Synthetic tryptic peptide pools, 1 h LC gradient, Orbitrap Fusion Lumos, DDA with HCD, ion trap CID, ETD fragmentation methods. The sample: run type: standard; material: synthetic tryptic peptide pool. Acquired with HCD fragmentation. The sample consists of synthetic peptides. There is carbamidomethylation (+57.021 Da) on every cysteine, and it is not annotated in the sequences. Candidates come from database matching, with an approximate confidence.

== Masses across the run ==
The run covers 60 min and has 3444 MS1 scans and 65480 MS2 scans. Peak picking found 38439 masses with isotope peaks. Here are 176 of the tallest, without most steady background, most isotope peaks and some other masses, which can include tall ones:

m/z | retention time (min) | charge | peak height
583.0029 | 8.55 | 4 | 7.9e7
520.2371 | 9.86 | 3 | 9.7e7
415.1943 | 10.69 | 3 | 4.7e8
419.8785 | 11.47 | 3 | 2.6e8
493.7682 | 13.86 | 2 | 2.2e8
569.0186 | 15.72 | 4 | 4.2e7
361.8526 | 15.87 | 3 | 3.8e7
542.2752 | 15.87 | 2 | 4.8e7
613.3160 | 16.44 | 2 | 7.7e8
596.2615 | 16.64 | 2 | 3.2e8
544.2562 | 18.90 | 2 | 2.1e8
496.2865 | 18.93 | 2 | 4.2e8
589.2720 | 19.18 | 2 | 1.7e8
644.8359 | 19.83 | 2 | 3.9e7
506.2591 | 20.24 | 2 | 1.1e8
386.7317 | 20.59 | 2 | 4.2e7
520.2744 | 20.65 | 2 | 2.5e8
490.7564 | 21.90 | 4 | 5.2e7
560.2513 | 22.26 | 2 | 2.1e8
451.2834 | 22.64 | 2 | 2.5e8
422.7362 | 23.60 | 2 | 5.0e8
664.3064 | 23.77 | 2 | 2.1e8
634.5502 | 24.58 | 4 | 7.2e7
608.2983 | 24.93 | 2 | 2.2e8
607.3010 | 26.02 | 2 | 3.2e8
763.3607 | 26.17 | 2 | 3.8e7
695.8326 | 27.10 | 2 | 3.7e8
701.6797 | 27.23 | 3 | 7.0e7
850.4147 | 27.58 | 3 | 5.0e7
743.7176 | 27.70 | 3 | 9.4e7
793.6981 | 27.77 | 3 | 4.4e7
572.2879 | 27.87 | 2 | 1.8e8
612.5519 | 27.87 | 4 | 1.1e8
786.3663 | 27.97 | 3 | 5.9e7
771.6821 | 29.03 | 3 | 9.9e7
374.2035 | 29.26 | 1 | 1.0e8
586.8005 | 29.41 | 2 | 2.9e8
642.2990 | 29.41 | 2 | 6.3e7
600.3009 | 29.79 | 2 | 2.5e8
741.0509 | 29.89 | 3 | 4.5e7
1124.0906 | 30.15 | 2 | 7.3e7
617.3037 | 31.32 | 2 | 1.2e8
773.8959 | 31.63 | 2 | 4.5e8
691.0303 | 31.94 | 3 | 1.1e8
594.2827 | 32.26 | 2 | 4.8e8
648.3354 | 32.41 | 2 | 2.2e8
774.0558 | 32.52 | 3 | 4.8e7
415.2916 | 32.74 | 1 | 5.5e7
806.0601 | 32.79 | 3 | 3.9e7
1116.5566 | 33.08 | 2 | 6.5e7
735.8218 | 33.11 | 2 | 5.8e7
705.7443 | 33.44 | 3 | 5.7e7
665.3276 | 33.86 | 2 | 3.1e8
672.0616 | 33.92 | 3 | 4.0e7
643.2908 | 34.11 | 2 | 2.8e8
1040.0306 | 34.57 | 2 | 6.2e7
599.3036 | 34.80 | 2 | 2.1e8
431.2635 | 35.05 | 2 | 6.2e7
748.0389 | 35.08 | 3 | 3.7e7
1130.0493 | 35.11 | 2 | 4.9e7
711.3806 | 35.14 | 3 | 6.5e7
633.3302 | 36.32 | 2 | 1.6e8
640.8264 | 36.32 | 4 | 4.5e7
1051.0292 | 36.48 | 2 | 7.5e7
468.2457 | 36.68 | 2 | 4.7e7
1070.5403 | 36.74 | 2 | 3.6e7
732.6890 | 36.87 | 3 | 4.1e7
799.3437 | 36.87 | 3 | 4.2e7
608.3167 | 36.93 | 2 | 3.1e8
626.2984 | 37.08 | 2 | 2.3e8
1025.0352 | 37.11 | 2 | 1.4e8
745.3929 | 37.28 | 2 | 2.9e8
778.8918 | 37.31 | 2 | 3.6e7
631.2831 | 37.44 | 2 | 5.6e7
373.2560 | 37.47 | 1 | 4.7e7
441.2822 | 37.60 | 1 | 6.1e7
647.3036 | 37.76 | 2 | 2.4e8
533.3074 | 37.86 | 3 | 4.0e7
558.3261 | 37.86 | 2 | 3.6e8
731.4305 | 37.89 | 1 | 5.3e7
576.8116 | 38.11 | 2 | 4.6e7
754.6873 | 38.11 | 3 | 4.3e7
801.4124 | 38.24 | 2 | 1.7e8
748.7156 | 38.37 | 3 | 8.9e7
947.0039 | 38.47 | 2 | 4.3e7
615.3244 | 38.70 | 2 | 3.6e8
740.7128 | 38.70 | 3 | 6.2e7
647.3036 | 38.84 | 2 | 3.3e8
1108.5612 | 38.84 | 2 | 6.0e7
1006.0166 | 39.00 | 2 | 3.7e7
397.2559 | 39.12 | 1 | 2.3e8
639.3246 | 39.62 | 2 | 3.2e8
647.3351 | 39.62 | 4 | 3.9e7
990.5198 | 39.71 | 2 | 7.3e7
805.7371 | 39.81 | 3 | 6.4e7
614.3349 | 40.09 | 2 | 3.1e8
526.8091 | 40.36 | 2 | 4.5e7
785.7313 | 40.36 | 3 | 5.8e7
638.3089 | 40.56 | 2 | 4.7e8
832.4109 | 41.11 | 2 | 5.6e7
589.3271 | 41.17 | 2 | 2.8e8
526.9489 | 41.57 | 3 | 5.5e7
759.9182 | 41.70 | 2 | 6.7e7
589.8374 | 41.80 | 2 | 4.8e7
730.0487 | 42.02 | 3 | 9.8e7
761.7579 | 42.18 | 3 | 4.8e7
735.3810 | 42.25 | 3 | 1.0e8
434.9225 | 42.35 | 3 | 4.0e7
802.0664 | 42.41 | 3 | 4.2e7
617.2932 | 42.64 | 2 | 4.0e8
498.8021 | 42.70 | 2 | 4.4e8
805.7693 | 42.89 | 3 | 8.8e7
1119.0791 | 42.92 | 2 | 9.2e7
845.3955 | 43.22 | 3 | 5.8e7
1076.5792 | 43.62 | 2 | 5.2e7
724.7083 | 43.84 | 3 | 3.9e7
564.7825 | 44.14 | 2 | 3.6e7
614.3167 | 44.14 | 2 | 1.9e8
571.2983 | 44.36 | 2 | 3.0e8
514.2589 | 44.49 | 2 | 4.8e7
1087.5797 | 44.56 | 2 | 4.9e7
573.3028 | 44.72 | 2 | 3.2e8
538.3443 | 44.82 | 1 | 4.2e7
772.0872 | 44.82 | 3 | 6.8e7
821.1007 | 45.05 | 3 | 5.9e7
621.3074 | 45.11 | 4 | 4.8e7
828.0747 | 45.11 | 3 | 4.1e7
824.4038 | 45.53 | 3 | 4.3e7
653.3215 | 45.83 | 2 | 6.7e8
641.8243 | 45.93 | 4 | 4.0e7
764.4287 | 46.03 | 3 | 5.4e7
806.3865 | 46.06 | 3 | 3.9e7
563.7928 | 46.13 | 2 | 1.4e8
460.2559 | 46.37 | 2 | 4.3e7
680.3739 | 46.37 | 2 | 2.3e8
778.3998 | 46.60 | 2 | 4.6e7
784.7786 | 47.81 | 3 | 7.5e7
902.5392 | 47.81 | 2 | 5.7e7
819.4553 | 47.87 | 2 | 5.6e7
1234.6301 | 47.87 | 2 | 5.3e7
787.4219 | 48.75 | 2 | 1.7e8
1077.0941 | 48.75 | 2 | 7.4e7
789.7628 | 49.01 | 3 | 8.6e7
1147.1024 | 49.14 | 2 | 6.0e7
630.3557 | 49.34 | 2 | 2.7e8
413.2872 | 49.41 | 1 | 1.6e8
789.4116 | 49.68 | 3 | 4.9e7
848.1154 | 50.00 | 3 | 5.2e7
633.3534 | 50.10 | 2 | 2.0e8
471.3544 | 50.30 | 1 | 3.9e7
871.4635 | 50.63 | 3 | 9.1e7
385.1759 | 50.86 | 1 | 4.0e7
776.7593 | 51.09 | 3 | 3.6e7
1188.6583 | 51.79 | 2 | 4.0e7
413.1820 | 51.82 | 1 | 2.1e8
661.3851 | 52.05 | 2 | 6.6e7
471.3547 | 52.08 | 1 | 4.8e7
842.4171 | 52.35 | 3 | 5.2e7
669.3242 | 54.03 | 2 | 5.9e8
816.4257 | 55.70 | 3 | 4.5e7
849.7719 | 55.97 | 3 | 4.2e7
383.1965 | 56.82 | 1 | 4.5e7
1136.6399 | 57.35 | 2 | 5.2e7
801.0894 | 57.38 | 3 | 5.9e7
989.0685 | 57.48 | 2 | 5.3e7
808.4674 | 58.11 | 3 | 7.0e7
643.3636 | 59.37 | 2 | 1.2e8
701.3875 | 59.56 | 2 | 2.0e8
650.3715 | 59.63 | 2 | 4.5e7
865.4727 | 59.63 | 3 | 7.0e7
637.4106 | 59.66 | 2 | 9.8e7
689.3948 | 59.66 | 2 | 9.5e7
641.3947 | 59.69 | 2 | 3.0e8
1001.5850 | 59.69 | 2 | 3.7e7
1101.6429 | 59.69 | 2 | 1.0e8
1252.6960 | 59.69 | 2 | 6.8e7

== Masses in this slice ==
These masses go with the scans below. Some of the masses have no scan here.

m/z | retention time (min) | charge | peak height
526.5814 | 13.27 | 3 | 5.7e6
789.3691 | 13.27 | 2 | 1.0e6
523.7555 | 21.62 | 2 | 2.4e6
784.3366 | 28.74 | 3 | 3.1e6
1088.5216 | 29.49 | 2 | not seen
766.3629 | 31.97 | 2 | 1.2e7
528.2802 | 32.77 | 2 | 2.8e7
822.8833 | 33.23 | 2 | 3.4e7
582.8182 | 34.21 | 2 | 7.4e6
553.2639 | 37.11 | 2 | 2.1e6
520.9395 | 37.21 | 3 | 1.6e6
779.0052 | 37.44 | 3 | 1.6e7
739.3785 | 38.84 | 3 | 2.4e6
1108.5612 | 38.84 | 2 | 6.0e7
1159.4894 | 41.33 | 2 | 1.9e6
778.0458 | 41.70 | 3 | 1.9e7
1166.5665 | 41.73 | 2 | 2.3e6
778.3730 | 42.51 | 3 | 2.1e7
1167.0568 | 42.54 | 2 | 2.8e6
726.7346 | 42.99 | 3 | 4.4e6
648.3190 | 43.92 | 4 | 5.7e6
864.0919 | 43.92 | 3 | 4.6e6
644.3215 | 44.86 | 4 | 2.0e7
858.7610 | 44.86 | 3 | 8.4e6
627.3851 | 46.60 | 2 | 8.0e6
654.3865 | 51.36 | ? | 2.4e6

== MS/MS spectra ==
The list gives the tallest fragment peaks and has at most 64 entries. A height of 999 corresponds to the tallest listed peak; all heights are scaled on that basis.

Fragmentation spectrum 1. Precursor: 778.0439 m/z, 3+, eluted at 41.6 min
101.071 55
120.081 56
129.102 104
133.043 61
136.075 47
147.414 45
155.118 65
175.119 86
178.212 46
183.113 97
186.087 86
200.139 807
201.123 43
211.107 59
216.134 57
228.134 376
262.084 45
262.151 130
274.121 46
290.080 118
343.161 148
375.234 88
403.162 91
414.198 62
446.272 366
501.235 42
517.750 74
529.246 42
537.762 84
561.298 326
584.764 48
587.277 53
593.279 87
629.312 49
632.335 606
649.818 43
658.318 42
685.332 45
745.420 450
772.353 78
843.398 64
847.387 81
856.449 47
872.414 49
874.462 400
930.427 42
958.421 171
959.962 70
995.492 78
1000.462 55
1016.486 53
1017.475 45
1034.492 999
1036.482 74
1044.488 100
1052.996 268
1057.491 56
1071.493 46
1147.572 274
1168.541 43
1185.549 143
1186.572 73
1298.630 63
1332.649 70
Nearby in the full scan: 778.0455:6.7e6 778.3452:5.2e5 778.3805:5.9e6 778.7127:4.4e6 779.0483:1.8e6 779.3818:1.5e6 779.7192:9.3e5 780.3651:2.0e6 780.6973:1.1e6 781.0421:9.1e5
Shortlist:
- NLDASKENGAGQICELADALSR (confident, 99%)
Peak annotations: immonium Q 101.071 | immonium C(cam) 133.043 | y1 175.119 | int LS-H2O 183.113 | int GQ 186.087 | a2 200.139 | int LS 201.123 | b2-NH3 211.107 | int SK 216.134 | b2 228.134 | int CE-CO 262.084 | y2 262.151 | int IC 274.121 | int CE 290.080 | b3 343.161 | y3 375.234 | int ICE 403.162 | b4 414.198 | y4 446.272 | b5 501.235 | y9 2+ 517.750 | b11 2+ 529.246 | y5 561.298 | b12-NH3 2+ 584.764 | b12 2+ 593.279 | y6 632.335 | b13 2+ 649.818 | y12-NH3 2+ 658.318 | y7 745.420 | y16-H2O 2+ 843.398 | y8-H2O 856.449 | b8 872.414 | y8 874.462 | y18 2+ 959.962 | y19 2+ 995.492 | b10 1000.462 | y9-H2O 1016.486 | y9-NH3 1017.475 | y9 1034.492 | y20-NH3 2+ 1044.488 | y20 2+ 1052.996 | b11 1057.491 | y10 1147.572 | b12 1185.549 | b12 M+1 1186.572 | b13 1298.630 | y12 1332.649

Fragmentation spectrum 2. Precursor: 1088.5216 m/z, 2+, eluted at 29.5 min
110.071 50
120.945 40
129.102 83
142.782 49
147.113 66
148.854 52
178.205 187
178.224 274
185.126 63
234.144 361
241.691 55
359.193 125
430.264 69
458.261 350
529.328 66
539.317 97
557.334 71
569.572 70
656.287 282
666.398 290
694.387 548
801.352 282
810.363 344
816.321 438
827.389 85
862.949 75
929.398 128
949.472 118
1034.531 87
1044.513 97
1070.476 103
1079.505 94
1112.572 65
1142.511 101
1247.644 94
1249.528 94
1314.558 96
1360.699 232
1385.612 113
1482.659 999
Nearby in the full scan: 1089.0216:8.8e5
Shortlist:
- VSSLAVHPAGDNVICGSYDSK (confident, 99%)
Peak annotations: immonium H 110.071 | y1-H2O 129.102 | y1 147.113 | int LA 185.126 | y2 234.144 | int SSLA 359.193 | a5 430.264 | b5 458.261 | a6 529.328 | b6-H2O 539.317 | b6 557.334 | y6 656.287 | a7 666.398 | b7 694.387 | y15-H2O 2+ 801.352 | y15 2+ 810.363 | y7 816.321 | y8 929.398 | b11 1034.531 | parent-H2O 2+ 1079.505 | y10 1142.511 | b13 1247.644 | y12 1314.558 | b14 1360.699 | y13 1385.612 | y14 1482.659

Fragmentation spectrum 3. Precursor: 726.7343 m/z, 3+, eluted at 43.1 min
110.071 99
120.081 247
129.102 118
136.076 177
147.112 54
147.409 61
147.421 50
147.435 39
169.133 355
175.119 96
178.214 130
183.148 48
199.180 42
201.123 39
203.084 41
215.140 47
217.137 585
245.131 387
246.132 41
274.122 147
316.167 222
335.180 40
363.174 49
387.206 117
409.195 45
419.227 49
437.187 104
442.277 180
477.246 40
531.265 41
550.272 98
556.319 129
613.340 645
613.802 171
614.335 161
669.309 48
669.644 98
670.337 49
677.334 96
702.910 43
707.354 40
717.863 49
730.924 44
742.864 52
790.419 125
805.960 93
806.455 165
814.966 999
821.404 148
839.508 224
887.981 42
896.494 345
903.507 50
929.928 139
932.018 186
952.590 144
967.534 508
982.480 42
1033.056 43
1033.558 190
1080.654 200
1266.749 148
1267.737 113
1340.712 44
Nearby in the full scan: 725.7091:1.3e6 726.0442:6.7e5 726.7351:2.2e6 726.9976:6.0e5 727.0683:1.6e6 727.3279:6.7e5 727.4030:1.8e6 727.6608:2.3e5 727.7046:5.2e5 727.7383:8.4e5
Shortlist:
- IMAAYPAGHSVQLILGNPGLR (confident, 99%)
Peak annotations: immonium H 110.071 | immonium Y 136.076 | y1 175.119 | int MA 203.084 | a2 217.137 | b2 245.131 | b2 M+1 246.132 | int MAA 274.122 | b3 316.167 | int PAGH 363.174 | b4 387.206 | int MAAY 437.187 | y4 442.277 | b5 550.272 | y5 556.319 | y6 613.340 | b12 2+ 613.802 | y6 M+1 614.335 | b13 2+ 670.337 | y14 2+ 730.924 | y16-H2O 2+ 805.960 | y16-NH3 2+ 806.455 | y16 2+ 814.966 | y8 839.508 | y17-NH3 2+ 887.981 | y17 2+ 896.494 | y18 2+ 932.018 | y9 952.590 | y19 2+ 967.534 | y20 2+ 1033.056 | y10 1080.654 | y12 1266.749 | y12 M+1 1267.737

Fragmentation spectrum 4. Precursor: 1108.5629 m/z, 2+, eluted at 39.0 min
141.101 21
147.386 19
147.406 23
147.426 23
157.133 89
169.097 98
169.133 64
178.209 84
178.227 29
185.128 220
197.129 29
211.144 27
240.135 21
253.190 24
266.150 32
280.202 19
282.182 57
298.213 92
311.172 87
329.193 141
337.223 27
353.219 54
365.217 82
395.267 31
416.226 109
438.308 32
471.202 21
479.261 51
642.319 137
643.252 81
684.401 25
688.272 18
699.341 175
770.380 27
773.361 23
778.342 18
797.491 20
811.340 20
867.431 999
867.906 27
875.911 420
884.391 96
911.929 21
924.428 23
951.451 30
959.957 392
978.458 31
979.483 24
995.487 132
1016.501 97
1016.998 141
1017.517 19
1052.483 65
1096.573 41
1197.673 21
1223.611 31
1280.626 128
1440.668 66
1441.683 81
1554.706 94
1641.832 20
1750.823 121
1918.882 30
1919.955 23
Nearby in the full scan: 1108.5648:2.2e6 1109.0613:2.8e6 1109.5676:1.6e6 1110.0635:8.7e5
Shortlist:
- ALLPAPVNCGDLQPAGPESPGR (confident, 99%)
Peak annotations: int PA-CO 141.101 | a2 157.133 | int PA 169.097 | int PV-CO 169.133 | b2 185.128 | int PV 197.129 | int LP 211.144 | int PAP 266.150 | b3-H2O 280.202 | int LPA 282.182 | b3 298.213 | int PVN 311.172 | y3 329.193 | int PAPV 365.217 | b4 395.267 | y4 416.226 | int PVNC 471.202 | int PAPVN 479.261 | y6 642.319 | int PVNCGD 643.252 | y7 699.341 | y8 770.380 | y9 867.431 | y17 2+ 875.911 | y19-NH3 2+ 951.451 | y19 2+ 959.957 | y10-NH3 978.458 | y10 995.487 | y20 2+ 1016.501 | y20 2+ M+1 1016.998 | y20 2+ M+2 1017.517 | y12 1223.611 | y13 1280.626 | y14 1440.668 | y14 M+1 1441.683 | y15 1554.706 | y17 1750.823

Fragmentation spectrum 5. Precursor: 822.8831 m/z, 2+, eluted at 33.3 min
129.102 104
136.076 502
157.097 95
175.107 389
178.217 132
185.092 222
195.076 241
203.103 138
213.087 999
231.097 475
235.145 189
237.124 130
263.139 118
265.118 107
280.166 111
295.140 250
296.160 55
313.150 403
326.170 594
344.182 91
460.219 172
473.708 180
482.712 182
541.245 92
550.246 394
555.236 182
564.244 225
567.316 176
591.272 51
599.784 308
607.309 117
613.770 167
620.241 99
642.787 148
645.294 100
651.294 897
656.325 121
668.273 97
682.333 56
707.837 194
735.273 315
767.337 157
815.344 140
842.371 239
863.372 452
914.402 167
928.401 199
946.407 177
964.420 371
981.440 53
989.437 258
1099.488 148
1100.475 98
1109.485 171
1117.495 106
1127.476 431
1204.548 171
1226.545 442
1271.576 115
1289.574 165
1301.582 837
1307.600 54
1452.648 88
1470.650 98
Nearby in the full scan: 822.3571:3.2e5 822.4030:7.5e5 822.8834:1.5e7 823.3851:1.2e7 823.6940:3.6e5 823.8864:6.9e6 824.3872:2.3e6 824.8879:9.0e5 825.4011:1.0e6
Shortlist:
- ETLPSQFCDKTYVG (confident, 99%)
Peak annotations: immonium Y 136.076 | y2-H2O 157.097 | y2 175.107 | int PS 185.092 | a2 203.103 | b2-H2O 213.087 | b2 231.097 | int YV-CO 235.145 | int TY-CO 237.124 | int YV 263.139 | int TY 265.118 | int PSQ-H2O 295.140 | int PSQ 313.150 | b3-H2O 326.170 | b3 344.182 | int PSQF 460.219 | y9-H2O 2+ 550.246 | y5 567.316 | int PSQFC 620.241 | y11-NH3 2+ 642.787 | b11-H2O 2+ 645.294 | y11 2+ 651.294 | b6 656.325 | y6 682.333 | y12 2+ 707.837 | int PSQFCD 735.273 | y7 842.371 | b8-NH3 946.407 | y8 989.437 | y9-H2O 1099.488 | y9-NH3 1100.475 | y9 1117.495 | b11-H2O 1289.574 | y11 1301.582 | b11 1307.600 | b12-H2O 1452.648 | b12 1470.650

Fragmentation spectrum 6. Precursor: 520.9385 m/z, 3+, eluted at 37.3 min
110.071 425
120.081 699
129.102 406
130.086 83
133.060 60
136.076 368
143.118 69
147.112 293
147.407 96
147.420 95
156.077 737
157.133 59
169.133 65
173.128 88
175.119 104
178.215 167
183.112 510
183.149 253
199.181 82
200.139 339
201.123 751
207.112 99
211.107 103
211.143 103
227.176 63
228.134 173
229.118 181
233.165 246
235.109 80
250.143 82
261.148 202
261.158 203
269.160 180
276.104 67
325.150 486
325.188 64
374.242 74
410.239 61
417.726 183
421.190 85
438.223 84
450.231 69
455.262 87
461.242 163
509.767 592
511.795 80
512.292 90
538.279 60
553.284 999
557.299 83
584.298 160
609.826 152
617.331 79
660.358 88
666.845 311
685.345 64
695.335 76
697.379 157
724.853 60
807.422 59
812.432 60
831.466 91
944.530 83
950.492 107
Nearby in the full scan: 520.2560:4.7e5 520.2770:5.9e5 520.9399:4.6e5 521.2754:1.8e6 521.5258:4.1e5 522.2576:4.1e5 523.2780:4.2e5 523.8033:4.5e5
Shortlist:
- EVNISPSHLESVLH (confident, 99%)
Peak annotations: immonium H 110.071 | y1 156.077 | a2 201.123 | b2-H2O 211.107 | y4 2+ 228.134 | b2 229.118 | y2 269.160 | b3-H2O 325.150 | y7 2+ 417.726 | y4 455.262 | y8 2+ 461.242 | y9 2+ 509.767 | y10 2+ 553.284 | y5 584.298 | y11 2+ 609.826 | y12 2+ 666.845 | y6 697.379

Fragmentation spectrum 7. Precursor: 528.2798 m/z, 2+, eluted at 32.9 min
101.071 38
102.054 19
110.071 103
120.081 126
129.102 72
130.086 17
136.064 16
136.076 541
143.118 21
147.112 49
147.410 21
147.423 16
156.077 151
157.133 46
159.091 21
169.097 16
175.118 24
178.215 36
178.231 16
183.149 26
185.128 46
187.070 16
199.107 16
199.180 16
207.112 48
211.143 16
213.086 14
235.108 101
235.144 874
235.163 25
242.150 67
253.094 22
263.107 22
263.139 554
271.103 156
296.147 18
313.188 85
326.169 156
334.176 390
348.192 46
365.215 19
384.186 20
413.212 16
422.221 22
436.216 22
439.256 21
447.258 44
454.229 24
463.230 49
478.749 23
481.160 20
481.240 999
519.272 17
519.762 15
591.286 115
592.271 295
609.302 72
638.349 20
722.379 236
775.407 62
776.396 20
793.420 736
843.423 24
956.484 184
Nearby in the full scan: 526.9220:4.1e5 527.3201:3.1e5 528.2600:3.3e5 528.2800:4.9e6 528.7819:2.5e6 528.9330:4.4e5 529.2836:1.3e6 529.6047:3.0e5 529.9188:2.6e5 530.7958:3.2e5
Shortlist:
- VYALQPLDH (confident, 99%)
Peak annotations: immonium Q 101.071 | immonium H 110.071 | immonium Y 136.076 | y1 156.077 | int AL-CO 157.133 | int PL-CO 183.149 | int AL 185.128 | int YA-CO 207.112 | int PL 211.143 | int YA 235.108 | a2 235.144 | int LQ 242.150 | y2-H2O 253.094 | b2 263.139 | y2 271.103 | y5-H2O 2+ 296.147 | int ALQ 313.188 | int PLD 326.169 | b3 334.176 | int YAL 348.192 | y3 384.186 | b4 447.258 | int QPLD 454.229 | y4-H2O 463.230 | y8 2+ 478.749 | y4 481.240 | parent-H2O 2+ 519.272 | parent-NH3 2+ 519.762 | y5-H2O 591.286 | y5-NH3 592.271 | y5 609.302 | y6 722.379 | y7-H2O 775.407 | y7-NH3 776.396 | y7 793.420 | y8 956.484

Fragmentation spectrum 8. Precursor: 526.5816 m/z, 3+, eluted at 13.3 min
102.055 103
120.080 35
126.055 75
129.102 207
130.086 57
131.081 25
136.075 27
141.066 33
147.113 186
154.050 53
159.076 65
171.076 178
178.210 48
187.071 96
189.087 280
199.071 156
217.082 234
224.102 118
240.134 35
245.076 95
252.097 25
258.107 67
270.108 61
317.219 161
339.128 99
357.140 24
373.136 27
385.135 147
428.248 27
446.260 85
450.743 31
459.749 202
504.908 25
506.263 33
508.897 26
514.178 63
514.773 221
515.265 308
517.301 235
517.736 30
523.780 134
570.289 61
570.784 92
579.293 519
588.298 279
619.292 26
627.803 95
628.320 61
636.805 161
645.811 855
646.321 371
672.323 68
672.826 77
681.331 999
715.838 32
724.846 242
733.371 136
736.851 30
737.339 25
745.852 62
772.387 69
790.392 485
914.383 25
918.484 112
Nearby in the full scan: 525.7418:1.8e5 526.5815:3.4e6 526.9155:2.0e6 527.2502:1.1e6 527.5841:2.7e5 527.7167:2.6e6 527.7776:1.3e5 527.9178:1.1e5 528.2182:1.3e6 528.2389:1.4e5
Shortlist:
- ESADEQKGSEAEGLK (confident, 99%)
Peak annotations: a1 102.055 | y1-H2O 129.102 | y1-NH3 130.086 | int SA-CO 131.081 | int SA-H2O 141.066 | y1 147.113 | int SA 159.076 | int AD 187.071 | a2 189.087 | b2-H2O 199.071 | b2 217.082 | int DE 245.076 | int EQ 258.107 | b3-H2O 270.108 | y3 317.219 | int DEQ 373.136 | b4-H2O 385.135 | y4-H2O 428.248 | y4 446.260 | y9-H2O 2+ 450.743 | y9 2+ 459.749 | b5-H2O 514.178 | y10-H2O 2+ 514.773 | y10-NH3 2+ 515.265 | y5 517.301 | y10 2+ 523.780 | y11-H2O 2+ 579.293 | y11 2+ 588.298 | y12-H2O 2+ 636.805 | y12 2+ 645.811 | y12 2+ M+1 646.321 | y13-H2O 2+ 672.323 | y13-H2O 2+ M+1 672.826 | y13 2+ 681.331 | y14-H2O 2+ 715.838 | y14 2+ 724.846 | y7 733.371 | y8-H2O 772.387 | y8 790.392 | b9-H2O 914.383 | y9 918.484

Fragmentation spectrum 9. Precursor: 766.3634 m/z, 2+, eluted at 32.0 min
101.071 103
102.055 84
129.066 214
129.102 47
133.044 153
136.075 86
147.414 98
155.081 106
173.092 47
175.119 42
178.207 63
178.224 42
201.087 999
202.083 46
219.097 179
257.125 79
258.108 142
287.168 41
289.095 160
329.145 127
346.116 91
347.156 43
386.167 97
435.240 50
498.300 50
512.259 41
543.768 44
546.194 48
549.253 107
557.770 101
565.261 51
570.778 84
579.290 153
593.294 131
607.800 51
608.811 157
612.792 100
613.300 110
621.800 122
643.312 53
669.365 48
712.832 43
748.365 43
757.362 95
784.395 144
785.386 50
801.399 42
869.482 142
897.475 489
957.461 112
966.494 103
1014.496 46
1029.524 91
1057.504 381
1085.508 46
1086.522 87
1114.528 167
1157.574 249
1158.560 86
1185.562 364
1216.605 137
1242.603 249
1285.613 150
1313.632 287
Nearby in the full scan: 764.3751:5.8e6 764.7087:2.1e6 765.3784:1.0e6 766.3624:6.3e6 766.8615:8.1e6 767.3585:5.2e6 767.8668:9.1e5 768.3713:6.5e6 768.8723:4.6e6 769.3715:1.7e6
Shortlist:
- LDLRDNGLCGAGAEA (confident, 99%)
Peak annotations: int GA-CO 101.071 | immonium E 102.055 | int GA 129.066 | immonium C(cam) 133.044 | y2-H2O 201.087 | y2 219.097 | int GAGA 257.125 | int GAE 258.108 | int CGA 289.095 | y4-H2O 329.145 | int CGAG 346.116 | y4 347.156 | b4 498.300 | b10-NH3 2+ 549.253 | b10 2+ 557.770 | b11 2+ 593.294 | b12-H2O 2+ 612.792 | b12-NH3 2+ 613.300 | b12 2+ 621.800 | y13-H2O 2+ 643.312 | b14-H2O 2+ 712.832 | parent-H2O 2+ 757.362 | b7 784.395 | b7 M+1 785.386 | a8 869.482 | b8 897.475 | a9 1029.524 | b9 1057.504 | a10 1086.522 | b10 1114.528 | a11 1157.574 | a11 M+1 1158.560 | b11 1185.562 | b12 1242.603 | y13-H2O 1285.613 | b13 1313.632

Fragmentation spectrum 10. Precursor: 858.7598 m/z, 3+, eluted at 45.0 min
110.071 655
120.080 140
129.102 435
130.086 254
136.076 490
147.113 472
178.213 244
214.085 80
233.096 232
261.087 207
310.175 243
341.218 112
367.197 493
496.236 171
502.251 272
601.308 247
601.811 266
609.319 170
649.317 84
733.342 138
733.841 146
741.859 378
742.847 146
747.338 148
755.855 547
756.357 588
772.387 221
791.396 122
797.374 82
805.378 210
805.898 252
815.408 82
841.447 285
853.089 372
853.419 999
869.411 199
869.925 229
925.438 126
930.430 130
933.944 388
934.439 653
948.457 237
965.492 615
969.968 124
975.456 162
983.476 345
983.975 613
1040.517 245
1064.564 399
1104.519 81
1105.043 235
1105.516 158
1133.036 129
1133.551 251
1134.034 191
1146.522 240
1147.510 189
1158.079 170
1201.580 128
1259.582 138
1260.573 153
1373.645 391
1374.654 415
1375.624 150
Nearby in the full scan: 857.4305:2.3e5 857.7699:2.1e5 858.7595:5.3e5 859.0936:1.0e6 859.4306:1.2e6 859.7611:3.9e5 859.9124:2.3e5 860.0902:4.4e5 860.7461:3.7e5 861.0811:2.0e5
Shortlist:
- MEANSGRLASELNHVQEVLEGYK (confident, 99%)
Peak annotations: immonium H 110.071 | y1-H2O 129.102 | y1-NH3 130.086 | immonium Y 136.076 | y1 147.113 | a2 233.096 | b2 261.087 | y2 310.175 | y3 367.197 | y4 496.236 | y10 2+ 601.308 | y10 2+ M+1 601.811 | y5 609.319 | y11-H2O 2+ 649.317 | b14-NH3 2+ 747.338 | b14 2+ 755.855 | b14 2+ M+1 756.357 | b15 2+ 805.378 | parent-NH3 3+ 853.089 | parent-NH3 3+ M+1 853.419 | b16 2+ 869.411 | b16 2+ M+1 869.925 | b17-NH3 2+ 925.438 | b9 930.430 | b17 2+ 933.944 | b17 2+ M+1 934.439 | y8-NH3 948.457 | y8 965.492 | b18 2+ 983.476 | y17-H2O 2+ 983.975 | y9 1064.564 | b20 2+ 1104.519 | b21 2+ 1133.036 | b21 2+ M+1 1133.551 | b21 2+ M+2 1134.034 | b11 1146.522 | b11 M+1 1147.510 | y10 1201.580 | b12 1259.582 | b12 M+1 1260.573 | b13 1373.645 | b13 M+1 1374.654

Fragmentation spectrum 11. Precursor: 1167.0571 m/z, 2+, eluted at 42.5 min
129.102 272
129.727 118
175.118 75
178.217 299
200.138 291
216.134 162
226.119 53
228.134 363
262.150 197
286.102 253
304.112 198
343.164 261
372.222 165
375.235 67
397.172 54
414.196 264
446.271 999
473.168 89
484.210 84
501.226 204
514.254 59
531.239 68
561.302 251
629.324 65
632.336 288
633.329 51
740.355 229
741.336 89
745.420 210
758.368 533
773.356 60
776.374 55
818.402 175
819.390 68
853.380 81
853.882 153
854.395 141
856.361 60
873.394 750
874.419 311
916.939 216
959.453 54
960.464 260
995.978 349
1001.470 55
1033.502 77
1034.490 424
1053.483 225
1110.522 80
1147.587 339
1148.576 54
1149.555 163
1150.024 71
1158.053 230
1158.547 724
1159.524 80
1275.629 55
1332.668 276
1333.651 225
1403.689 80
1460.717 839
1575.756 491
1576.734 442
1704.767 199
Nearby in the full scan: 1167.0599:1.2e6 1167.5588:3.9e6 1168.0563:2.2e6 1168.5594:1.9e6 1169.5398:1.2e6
Relative to scan 1, this peptide measures about 0.99 Da heavier. Recurring here: that scan's y3, y4, y5, y6, y7, y9, y10 and y12. Moved by the same mass, divided by the ion's charge: scan 1's b8 to 873.394, y18 2+ to 960.464, y19 2+ to 995.978, y20 2+ to 1053.483.
Shortlist:
- NLDASKEN(deam)GAGQICELADALSR (confident, 99%)
Peak annotations: y1 175.118 | a2 200.138 | int SK 216.134 | b2 228.134 | y2 262.150 | b3 343.164 | y3 375.235 | b4-NH3 397.172 | b4 414.196 | y4 446.271 | b5-NH3 484.210 | b5 501.226 | y5 561.302 | b6 629.324 | y6 632.336 | y6 M+1 633.329 | b7-H2O 740.355 | b7-NH3 741.336 | y7 745.420 | b7 758.368 | b8-NH3 856.361 | b8 873.394 | y17 2+ 916.939 | y18 2+ 960.464 | y19 2+ 995.978 | y9 1034.490 | y20 2+ 1053.483 | y10 1147.587 | y10 M+1 1148.576 | parent-H2O 2+ 1158.053 | parent-NH3 2+ 1158.547 | y11 1275.629 | y12 1332.668 | y12 M+1 1333.651 | y13 1403.689 | y14 1460.717 | y15 1575.756 | y15 M+1 1576.734 | y16 1704.767

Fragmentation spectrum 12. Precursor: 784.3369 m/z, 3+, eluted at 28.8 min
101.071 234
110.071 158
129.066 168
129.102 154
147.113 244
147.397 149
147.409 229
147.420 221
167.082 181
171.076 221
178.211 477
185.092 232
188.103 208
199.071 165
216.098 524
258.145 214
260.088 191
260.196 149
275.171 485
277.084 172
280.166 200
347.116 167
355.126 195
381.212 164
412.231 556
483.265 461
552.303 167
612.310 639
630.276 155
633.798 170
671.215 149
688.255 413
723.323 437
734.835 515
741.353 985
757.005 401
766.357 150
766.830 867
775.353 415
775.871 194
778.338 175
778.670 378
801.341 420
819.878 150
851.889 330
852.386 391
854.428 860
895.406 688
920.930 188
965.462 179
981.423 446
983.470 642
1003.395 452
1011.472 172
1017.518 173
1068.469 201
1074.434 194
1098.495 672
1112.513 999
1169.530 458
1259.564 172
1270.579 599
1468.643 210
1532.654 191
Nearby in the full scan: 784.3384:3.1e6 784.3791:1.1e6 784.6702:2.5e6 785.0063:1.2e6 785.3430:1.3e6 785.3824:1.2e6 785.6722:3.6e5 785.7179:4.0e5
Shortlist:
- QSSSGDSGISDAM(ox)EELEEAHQK (confident, 99%)
Peak annotations: a1 101.071 | immonium H 110.071 | y1-H2O 129.102 | y1 147.113 | a2 188.103 | b2-NH3 199.071 | b2 216.098 | y2-NH3 258.145 | int SGD 260.088 | y2 275.171 | int M(ox)E 277.084 | int SSGD 347.116 | y3 412.231 | y4 483.265 | y5 612.310 | y10 2+ 630.276 | b8-H2O 688.255 | y12 2+ 723.323 | y13-CH4SO 2+ 734.835 | y6 741.353 | y13 2+ 766.830 | parent-H2O 3+ 778.338 | parent-NH3 3+ 778.670 | b9-H2O 801.341 | y15-CH4SO 2+ 819.878 | y15 2+ 851.889 | y15 2+ M+1 852.386 | y7 854.428 | y16 2+ 895.406 | y8-H2O 965.462 | y18 2+ 981.423 | y8 983.470 | b11-H2O 1003.395 | y20 2+ 1068.469 | b12-H2O 1074.434 | y9 1112.513 | y10 1259.564 | y13-CH4SO 1468.643 | y13 1532.654

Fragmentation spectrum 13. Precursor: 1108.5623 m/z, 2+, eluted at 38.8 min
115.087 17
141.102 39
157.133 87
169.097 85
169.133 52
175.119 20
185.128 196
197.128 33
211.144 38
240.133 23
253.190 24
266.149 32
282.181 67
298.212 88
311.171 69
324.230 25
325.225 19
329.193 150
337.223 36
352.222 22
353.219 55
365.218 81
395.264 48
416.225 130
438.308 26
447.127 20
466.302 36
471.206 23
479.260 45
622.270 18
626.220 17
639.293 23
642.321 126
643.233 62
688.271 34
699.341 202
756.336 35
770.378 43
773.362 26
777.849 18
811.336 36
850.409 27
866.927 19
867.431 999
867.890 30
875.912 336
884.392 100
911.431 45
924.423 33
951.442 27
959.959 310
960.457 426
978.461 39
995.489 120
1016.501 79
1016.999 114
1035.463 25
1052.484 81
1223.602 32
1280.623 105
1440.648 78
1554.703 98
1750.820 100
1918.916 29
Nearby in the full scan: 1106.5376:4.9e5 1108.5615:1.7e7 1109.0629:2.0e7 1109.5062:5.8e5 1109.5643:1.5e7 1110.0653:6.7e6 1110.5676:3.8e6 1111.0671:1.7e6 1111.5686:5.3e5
The same precursor as scan 4 and at about the same time. The peaks in common include that scan's y12, y13, y14, y15, y17, y17 2+, y19 2+ and y20 2+.
Shortlist:
- ALLPAPVNCGDLQPAGPESPGR (confident, 99%)
Peak annotations: int PA-CO 141.102 | a2 157.133 | int PA 169.097 | int PV-CO 169.133 | y1 175.119 | b2 185.128 | int PV 197.128 | int LP 211.144 | int PAP 266.149 | int LPA 282.181 | b3 298.212 | int PVN 311.171 | int LLP 324.230 | y3 329.193 | int PAPV 365.218 | b4 395.264 | y4 416.225 | a5 438.308 | int NCGD 447.127 | b5 466.302 | int PVNC 471.206 | int PAPVN 479.260 | int PAPVNC 639.293 | y6 642.321 | y7 699.341 | y8 770.378 | y15 2+ 777.849 | y9-NH3 850.409 | y9 867.431 | y17 2+ 875.912 | y18 2+ 911.431 | y19-NH3 2+ 951.442 | y19 2+ 959.959 | y19 2+ M+1 960.457 | y10-NH3 978.461 | y10 995.489 | y20 2+ 1016.501 | y20 2+ M+1 1016.999 | y12 1223.602 | y13 1280.623 | y14 1440.648 | y15 1554.703 | y17 1750.820 | y19 1918.916

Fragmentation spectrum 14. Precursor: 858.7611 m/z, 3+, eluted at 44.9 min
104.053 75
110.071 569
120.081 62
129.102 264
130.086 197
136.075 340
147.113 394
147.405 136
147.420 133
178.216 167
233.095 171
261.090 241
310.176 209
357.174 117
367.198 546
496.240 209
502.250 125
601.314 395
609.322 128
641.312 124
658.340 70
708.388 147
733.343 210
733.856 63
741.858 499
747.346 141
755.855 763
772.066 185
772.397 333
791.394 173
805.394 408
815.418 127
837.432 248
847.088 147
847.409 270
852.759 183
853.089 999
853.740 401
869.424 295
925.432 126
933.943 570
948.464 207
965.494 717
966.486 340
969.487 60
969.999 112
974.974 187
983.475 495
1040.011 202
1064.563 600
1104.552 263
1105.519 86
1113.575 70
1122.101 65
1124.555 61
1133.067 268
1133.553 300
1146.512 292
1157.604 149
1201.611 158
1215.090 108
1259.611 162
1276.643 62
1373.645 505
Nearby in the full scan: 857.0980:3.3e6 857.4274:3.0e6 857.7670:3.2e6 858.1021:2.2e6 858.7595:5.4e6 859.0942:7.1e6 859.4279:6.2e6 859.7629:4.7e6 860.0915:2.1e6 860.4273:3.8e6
Same precursor as scan 10 and at about the same time. The peaks in common include scan 10's y1, y2, y3, y4, y5, y8, y9 and y10 2+.
Shortlist:
- MEANSGRLASELNHVQEVLEGYK (confident, 99%)
Peak annotations: immonium M 104.053 | immonium H 110.071 | y1-H2O 129.102 | y1-NH3 130.086 | immonium Y 136.075 | y1 147.113 | a2 233.095 | b2 261.090 | y2 310.176 | int ELN 357.174 | y3 367.198 | y4 496.240 | y10 2+ 601.314 | y5 609.322 | y11 2+ 658.340 | y6 708.388 | b14-NH3 2+ 747.346 | b14 2+ 755.855 | y21 3+ 772.066 | y21 3+ M+1 772.397 | b15 2+ 805.394 | y7 837.432 | parent-H2O 3+ 852.759 | parent-NH3 3+ 853.089 | b16 2+ 869.424 | b17-NH3 2+ 925.432 | b17 2+ 933.943 | y8-NH3 948.464 | y8 965.494 | y8 M+1 966.486 | b18-NH3 2+ 974.974 | b18 2+ 983.475 | b19 2+ 1040.011 | y9 1064.563 | b20 2+ 1104.552 | y20-NH3 2+ 1113.575 | b21-NH3 2+ 1124.555 | b21 2+ 1133.067 | b21 2+ M+1 1133.553 | b11 1146.512 | y21 2+ 1157.604 | y10 1201.611 | b12 1259.611 | b13 1373.645

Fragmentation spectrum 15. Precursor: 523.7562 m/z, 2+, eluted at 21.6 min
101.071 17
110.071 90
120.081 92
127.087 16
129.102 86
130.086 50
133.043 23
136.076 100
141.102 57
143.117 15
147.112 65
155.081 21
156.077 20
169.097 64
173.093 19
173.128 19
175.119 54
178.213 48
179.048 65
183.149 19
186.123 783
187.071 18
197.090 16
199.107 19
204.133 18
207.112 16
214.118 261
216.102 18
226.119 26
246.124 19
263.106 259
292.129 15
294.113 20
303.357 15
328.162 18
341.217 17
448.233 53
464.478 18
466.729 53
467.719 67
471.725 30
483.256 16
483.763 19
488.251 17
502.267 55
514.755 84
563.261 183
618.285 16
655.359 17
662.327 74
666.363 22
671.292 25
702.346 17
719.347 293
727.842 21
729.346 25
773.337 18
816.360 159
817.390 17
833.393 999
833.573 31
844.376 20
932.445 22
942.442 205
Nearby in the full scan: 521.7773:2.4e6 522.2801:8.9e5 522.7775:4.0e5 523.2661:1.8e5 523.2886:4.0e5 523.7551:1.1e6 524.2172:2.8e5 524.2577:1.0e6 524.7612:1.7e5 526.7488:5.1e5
Shortlist:
- NVNGVDRLC (confident, 99%)
Peak annotations: immonium C(cam) 133.043 | y1 179.048 | a2 186.123 | b2-NH3 197.090 | b2 214.118 | y2 292.129 | b3 328.162 | y3 448.233 | y8 2+ 466.729 | parent-H2O 2+ 514.755 | y4 563.261 | y5 662.327 | y6 719.347 | y7-NH3 816.360 | y7 833.393 | y8 932.445

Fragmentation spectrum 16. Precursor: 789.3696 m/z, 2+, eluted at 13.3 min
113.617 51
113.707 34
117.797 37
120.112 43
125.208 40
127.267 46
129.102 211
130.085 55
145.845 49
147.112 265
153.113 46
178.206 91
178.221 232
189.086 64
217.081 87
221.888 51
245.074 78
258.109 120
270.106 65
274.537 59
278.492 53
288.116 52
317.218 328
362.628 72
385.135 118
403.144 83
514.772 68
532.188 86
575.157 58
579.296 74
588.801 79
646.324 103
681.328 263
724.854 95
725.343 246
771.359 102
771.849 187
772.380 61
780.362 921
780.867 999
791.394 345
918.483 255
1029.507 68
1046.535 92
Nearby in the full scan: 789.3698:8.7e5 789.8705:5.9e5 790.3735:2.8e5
The same neutral mass as scan 8, at another charge and at about the same time. Recurring here: scan 8's b2, y1, y3, y9, y13 2+ and y14 2+.
Shortlist:
- ESADEQKGSEAEGLK (confident, 99%)
Peak annotations: y1-H2O 129.102 | y1-NH3 130.085 | y1 147.112 | a2 189.086 | b2 217.081 | int DE 245.074 | int EQ 258.109 | b3-H2O 270.106 | b3 288.116 | y3 317.218 | b4-H2O 385.135 | b4 403.144 | y10-H2O 2+ 514.772 | b5 532.188 | y11-H2O 2+ 579.296 | y13 2+ 681.328 | y14 2+ 724.854 | y8-H2O 772.380 | parent-H2O 2+ 780.362 | parent-NH3 2+ 780.867 | y9 918.483 | y10-NH3 1029.507 | y10 1046.535

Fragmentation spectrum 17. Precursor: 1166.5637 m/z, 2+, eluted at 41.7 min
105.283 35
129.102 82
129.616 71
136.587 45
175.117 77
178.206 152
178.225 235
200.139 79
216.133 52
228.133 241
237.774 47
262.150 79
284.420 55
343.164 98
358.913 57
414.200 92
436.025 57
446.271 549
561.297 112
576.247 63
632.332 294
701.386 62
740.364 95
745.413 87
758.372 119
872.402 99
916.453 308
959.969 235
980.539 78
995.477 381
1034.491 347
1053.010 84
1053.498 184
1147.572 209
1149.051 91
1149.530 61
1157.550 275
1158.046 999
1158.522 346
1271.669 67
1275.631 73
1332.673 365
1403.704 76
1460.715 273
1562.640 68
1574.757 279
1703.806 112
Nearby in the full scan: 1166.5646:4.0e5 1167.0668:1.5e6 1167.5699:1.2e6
Same neutral mass as scan 1, in a different charge state and at about the same time. Recurring here: scan 1's y6, y7, y9, y10, y12, y18 2+, y19 2+ and y20 2+.
Shortlist:
- NLDASKENGAGQICELADALSR (confident, 99%)
Peak annotations: y1 175.117 | a2 200.139 | int SK 216.133 | b2 228.133 | y2 262.150 | b3 343.164 | b4 414.200 | y4 446.271 | y5 561.297 | y6 632.332 | b7-H2O 740.364 | y7 745.413 | b7 758.372 | b8 872.402 | y17 2+ 916.453 | y18 2+ 959.969 | y19 2+ 995.477 | y9 1034.491 | y20 2+ 1053.010 | y20 2+ M+1 1053.498 | y10 1147.572 | parent-H2O 2+ 1157.550 | parent-NH3 2+ 1158.046 | y11 1275.631 | y12 1332.673 | y13 1403.704 | y14 1460.715 | y15 1574.757 | y16 1703.806

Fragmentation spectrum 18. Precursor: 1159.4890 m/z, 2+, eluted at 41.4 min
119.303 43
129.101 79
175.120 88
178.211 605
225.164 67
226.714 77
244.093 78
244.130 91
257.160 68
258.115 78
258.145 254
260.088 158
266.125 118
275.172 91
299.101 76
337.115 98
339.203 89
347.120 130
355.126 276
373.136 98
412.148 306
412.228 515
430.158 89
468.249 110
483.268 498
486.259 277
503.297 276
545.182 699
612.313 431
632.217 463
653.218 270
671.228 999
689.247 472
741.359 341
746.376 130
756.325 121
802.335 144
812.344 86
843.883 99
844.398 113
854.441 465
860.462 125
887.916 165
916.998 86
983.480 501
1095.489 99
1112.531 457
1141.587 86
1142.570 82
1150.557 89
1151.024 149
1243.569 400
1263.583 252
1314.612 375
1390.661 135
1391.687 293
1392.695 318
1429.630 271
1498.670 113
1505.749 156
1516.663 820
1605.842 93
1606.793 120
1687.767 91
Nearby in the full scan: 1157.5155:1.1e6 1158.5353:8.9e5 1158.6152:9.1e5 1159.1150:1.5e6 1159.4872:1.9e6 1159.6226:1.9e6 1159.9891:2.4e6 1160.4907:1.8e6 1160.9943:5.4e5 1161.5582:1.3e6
Against scan 12, this peptide measures about 33.03 Da lighter. Recurring here: that scan's y2, y3, y4, y5, y6, y7, y8 and y9.
Shortlist:
- (pyro)-QSSSGDSGISDAMEELEEAHQK (confident, 99%)
Peak annotations: y1-H2O 129.101 | y2-H2O 257.160 | y2-NH3 258.145 | int SGD 260.088 | int HQ 266.125 | y2 275.172 | int SSGD 347.120 | b4-H2O 355.126 | b4 373.136 | b5-H2O 412.148 | y3 412.228 | b5 430.158 | y4 483.268 | b6 545.182 | y5 612.313 | b7 632.217 | b8-H2O 671.228 | b8 689.247 | y6 741.359 | b9 802.335 | y15 2+ 843.883 | y15 2+ M+1 844.398 | y7 854.441 | y8 983.480 | y9-NH3 1095.489 | y9 1112.531 | y10 1243.569 | y11 1314.612 | y12 1429.630 | y13-H2O 1498.670 | y13 1516.663

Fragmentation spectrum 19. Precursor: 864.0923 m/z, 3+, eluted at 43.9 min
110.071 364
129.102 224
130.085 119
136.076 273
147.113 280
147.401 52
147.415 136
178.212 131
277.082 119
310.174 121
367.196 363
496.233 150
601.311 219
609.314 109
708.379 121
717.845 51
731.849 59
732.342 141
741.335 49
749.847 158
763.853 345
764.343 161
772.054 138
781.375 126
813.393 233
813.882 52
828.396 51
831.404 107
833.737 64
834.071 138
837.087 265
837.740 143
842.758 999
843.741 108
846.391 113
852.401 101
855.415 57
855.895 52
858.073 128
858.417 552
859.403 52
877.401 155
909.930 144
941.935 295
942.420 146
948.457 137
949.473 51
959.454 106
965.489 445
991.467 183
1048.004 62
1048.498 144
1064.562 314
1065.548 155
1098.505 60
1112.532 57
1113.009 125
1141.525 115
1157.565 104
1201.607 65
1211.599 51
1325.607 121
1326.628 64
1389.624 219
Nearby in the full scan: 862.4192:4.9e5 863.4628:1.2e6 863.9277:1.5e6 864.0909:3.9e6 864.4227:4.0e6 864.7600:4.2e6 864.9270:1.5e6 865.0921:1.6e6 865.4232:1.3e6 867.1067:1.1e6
Against scan 14, the neutral mass is about 15.99 Da heavier. Shared peaks include scan 14's y4, y5, y6, y8, y9, y10, y10 2+ and y21 3+. Shifted by that mass, divided by the ion's charge: that scan's b2 to 277.082, b13 to 1389.624, b14 2+ to 763.853, b15 2+ to 813.393, b16 2+ to 877.401.
Shortlist:
- M(ox)EANSGRLASELNHVQEVLEGYK (confident, 99%)
Peak annotations: immonium H 110.071 | y1-H2O 129.102 | y1-NH3 130.085 | immonium Y 136.076 | y1 147.113 | b2 277.082 | y2 310.174 | y3 367.196 | y4 496.233 | y10 2+ 601.311 | y5 609.314 | y6 708.379 | b14 2+ 763.853 | b14 2+ M+1 764.343 | y21 3+ 772.054 | b15 2+ 813.393 | y14-H2O 2+ 813.882 | parent-CH4SO 3+ 842.758 | parent-H2O 3+ 858.073 | y15 2+ 858.417 | b16 2+ 877.401 | b17 2+ 941.935 | y8-NH3 948.457 | y8-NH3 M+1 949.473 | y8 965.489 | b18 2+ 991.467 | b19 2+ 1048.004 | b19 2+ M+1 1048.498 | y9 1064.562 | y9 M+1 1065.548 | b11-CH4SO 1098.505 | b20 2+ 1112.532 | y21 2+ 1157.565 | y10 1201.607 | b12-CH4SO 1211.599 | b13 1389.624

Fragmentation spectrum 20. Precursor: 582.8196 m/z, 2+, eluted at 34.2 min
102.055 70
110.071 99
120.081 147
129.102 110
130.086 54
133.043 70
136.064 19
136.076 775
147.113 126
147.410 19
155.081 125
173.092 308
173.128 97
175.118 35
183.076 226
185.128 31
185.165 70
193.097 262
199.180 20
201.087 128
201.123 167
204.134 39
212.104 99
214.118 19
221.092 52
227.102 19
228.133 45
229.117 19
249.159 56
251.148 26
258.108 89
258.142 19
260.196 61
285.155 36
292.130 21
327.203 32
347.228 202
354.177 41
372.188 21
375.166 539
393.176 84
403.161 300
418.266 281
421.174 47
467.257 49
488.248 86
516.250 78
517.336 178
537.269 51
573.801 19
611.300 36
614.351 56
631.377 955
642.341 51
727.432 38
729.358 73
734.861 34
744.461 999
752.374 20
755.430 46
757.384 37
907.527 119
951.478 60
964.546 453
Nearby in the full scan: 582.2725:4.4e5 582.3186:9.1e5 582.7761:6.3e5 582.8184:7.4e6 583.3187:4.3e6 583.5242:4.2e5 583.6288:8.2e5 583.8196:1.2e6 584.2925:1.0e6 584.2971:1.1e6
Shortlist:
- EAGYINVASLK (confident, 99%)
Peak annotations: a1 102.055 | y1-H2O 129.102 | y1-NH3 130.086 | immonium Y 136.076 | y1 147.113 | a2 173.092 | int SL-CO 173.128 | b2-H2O 183.076 | int GY-CO 193.097 | b2 201.087 | int SL 201.123 | int NV 214.118 | int GY 221.092 | int IN 228.133 | b3 258.108 | int VAS 258.142 | y2 260.196 | int NVA 285.155 | int AGY 292.130 | int INV 327.203 | y3 347.228 | int NVAS 372.188 | a4 393.176 | b4-H2O 403.161 | y4 418.266 | b4 421.174 | b5-H2O 516.250 | y5 517.336 | y6-NH3 614.351 | y6 631.377 | y7-NH3 727.432 | b7-H2O 729.358 | y7 744.461 | y8 907.527 | y9 964.546

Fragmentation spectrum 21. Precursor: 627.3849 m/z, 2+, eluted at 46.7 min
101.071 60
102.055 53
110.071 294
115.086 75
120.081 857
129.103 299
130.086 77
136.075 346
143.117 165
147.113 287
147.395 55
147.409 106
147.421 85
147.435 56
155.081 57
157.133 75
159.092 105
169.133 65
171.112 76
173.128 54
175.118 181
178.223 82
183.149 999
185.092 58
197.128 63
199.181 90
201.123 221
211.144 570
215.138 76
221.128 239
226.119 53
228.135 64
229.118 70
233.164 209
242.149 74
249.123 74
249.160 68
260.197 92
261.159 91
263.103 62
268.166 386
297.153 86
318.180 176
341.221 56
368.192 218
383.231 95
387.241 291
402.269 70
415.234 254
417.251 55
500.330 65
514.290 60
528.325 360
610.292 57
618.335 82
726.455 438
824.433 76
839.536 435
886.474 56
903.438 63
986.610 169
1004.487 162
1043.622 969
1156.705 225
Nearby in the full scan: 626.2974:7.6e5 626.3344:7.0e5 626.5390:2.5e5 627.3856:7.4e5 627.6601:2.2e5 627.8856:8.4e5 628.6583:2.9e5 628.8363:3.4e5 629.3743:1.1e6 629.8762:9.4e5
Shortlist:
- PLGFLVPQAALK (confident, 99%)
Peak annotations: immonium Q 101.071 | immonium F 120.081 | y1-H2O 129.103 | y1-NH3 130.086 | int LG-CO 143.117 | y1 147.113 | int VP-CO 169.133 | int LG 171.112 | a2 183.149 | int VP 197.128 | b2 211.144 | int PQ 226.119 | int FL-CO 233.164 | y2 260.197 | int FL 261.159 | b3 268.166 | int PQA 297.153 | int LGF 318.180 | int PQAA 368.192 | a4 387.241 | y4 402.269 | b4 415.234 | int GFLV 417.251 | a5 500.330 | b5 528.325 | y7 726.455 | y8 839.536 | y9 986.610 | y10 1043.622 | y11 1156.705

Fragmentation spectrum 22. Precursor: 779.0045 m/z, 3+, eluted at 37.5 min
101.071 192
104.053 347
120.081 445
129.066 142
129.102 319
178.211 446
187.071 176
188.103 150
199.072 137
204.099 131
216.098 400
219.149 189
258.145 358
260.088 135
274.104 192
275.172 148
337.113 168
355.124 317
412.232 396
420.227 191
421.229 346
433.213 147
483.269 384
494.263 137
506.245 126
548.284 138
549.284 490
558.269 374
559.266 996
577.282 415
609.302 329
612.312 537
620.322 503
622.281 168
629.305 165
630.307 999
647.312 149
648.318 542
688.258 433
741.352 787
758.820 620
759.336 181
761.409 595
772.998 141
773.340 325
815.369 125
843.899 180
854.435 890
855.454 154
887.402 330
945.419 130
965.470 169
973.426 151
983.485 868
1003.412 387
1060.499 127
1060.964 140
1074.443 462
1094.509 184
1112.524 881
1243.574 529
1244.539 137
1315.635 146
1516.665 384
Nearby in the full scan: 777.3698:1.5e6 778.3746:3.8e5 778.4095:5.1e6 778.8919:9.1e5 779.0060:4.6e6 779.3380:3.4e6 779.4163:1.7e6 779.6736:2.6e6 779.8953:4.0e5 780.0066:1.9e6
Compared with scan 12, this peptide measures about 16.00 Da lighter. Shared peaks include that scan's y2, y3, y4, y5, y6, y7, y8 and y9. Shifted by that mass, divided by the ion's charge: scan 12's y10 to 1243.574, y10 2+ to 622.281, y13 to 1516.665, y13 2+ to 758.820, y15 2+ to 843.899.
Shortlist:
- QSSSGDSGISDAMEELEEAHQK (confident, 99%)
Peak annotations: a1 101.071 | immonium M 104.053 | y1-H2O 129.102 | int DA 187.071 | a2 188.103 | b2-NH3 199.072 | b2 216.098 | y2-NH3 258.145 | int SGD 260.088 | int SDA 274.104 | y2 275.172 | y3 412.232 | y4 483.269 | y5 612.312 | y10 2+ 622.281 | b8-H2O 688.258 | y6 741.352 | y13 2+ 758.820 | parent-H2O 3+ 772.998 | parent-NH3 3+ 773.340 | y14 2+ 815.369 | y15 2+ 843.899 | y7 854.435 | y16 2+ 887.402 | y8-H2O 965.470 | y18 2+ 973.426 | y8 983.485 | b11-H2O 1003.412 | b12-H2O 1074.443 | y9-H2O 1094.509 | y9 1112.524 | y10 1243.574 | y13 1516.665

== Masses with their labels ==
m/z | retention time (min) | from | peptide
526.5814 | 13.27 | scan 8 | ESADEQKGSEAEGLK
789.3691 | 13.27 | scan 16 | ESADEQKGSEAEGLK
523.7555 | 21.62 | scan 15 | NVNGVDRLC
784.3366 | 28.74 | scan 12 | QSSSGDSGISDAM(ox)EELEEAHQK
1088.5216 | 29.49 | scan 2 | VSSLAVHPAGDNVICGSYDSK
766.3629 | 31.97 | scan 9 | LDLRDNGLCGAGAEA
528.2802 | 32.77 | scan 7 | VYALQPLDH
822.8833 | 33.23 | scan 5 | ETLPSQFCDKTYVG
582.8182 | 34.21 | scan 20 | EAGYINVASLK
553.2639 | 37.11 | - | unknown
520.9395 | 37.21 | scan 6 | EVNISPSHLESVLH
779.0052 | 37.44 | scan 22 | QSSSGDSGISDAMEELEEAHQK
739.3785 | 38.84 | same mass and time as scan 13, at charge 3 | ALLPAPVNCGDLQPAGPESPGR
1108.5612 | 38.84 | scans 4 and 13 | ALLPAPVNCGDLQPAGPESPGR
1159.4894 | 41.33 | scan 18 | (pyro)-QSSSGDSGISDAMEELEEAHQK
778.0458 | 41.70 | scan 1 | NLDASKENGAGQICELADALSR
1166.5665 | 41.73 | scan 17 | NLDASKENGAGQICELADALSR
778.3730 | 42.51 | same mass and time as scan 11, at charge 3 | NLDASKEN(deam)GAGQICELADALSR
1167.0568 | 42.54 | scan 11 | NLDASKEN(deam)GAGQICELADALSR
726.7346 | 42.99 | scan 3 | IMAAYPAGHSVQLILGNPGLR
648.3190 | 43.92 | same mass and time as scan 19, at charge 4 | M(ox)EANSGRLASELNHVQEVLEGYK
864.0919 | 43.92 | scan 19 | M(ox)EANSGRLASELNHVQEVLEGYK
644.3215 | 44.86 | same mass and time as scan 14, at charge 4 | MEANSGRLASELNHVQEVLEGYK
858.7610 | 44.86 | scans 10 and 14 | MEANSGRLASELNHVQEVLEGYK
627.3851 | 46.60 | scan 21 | PLGFLVPQAALK
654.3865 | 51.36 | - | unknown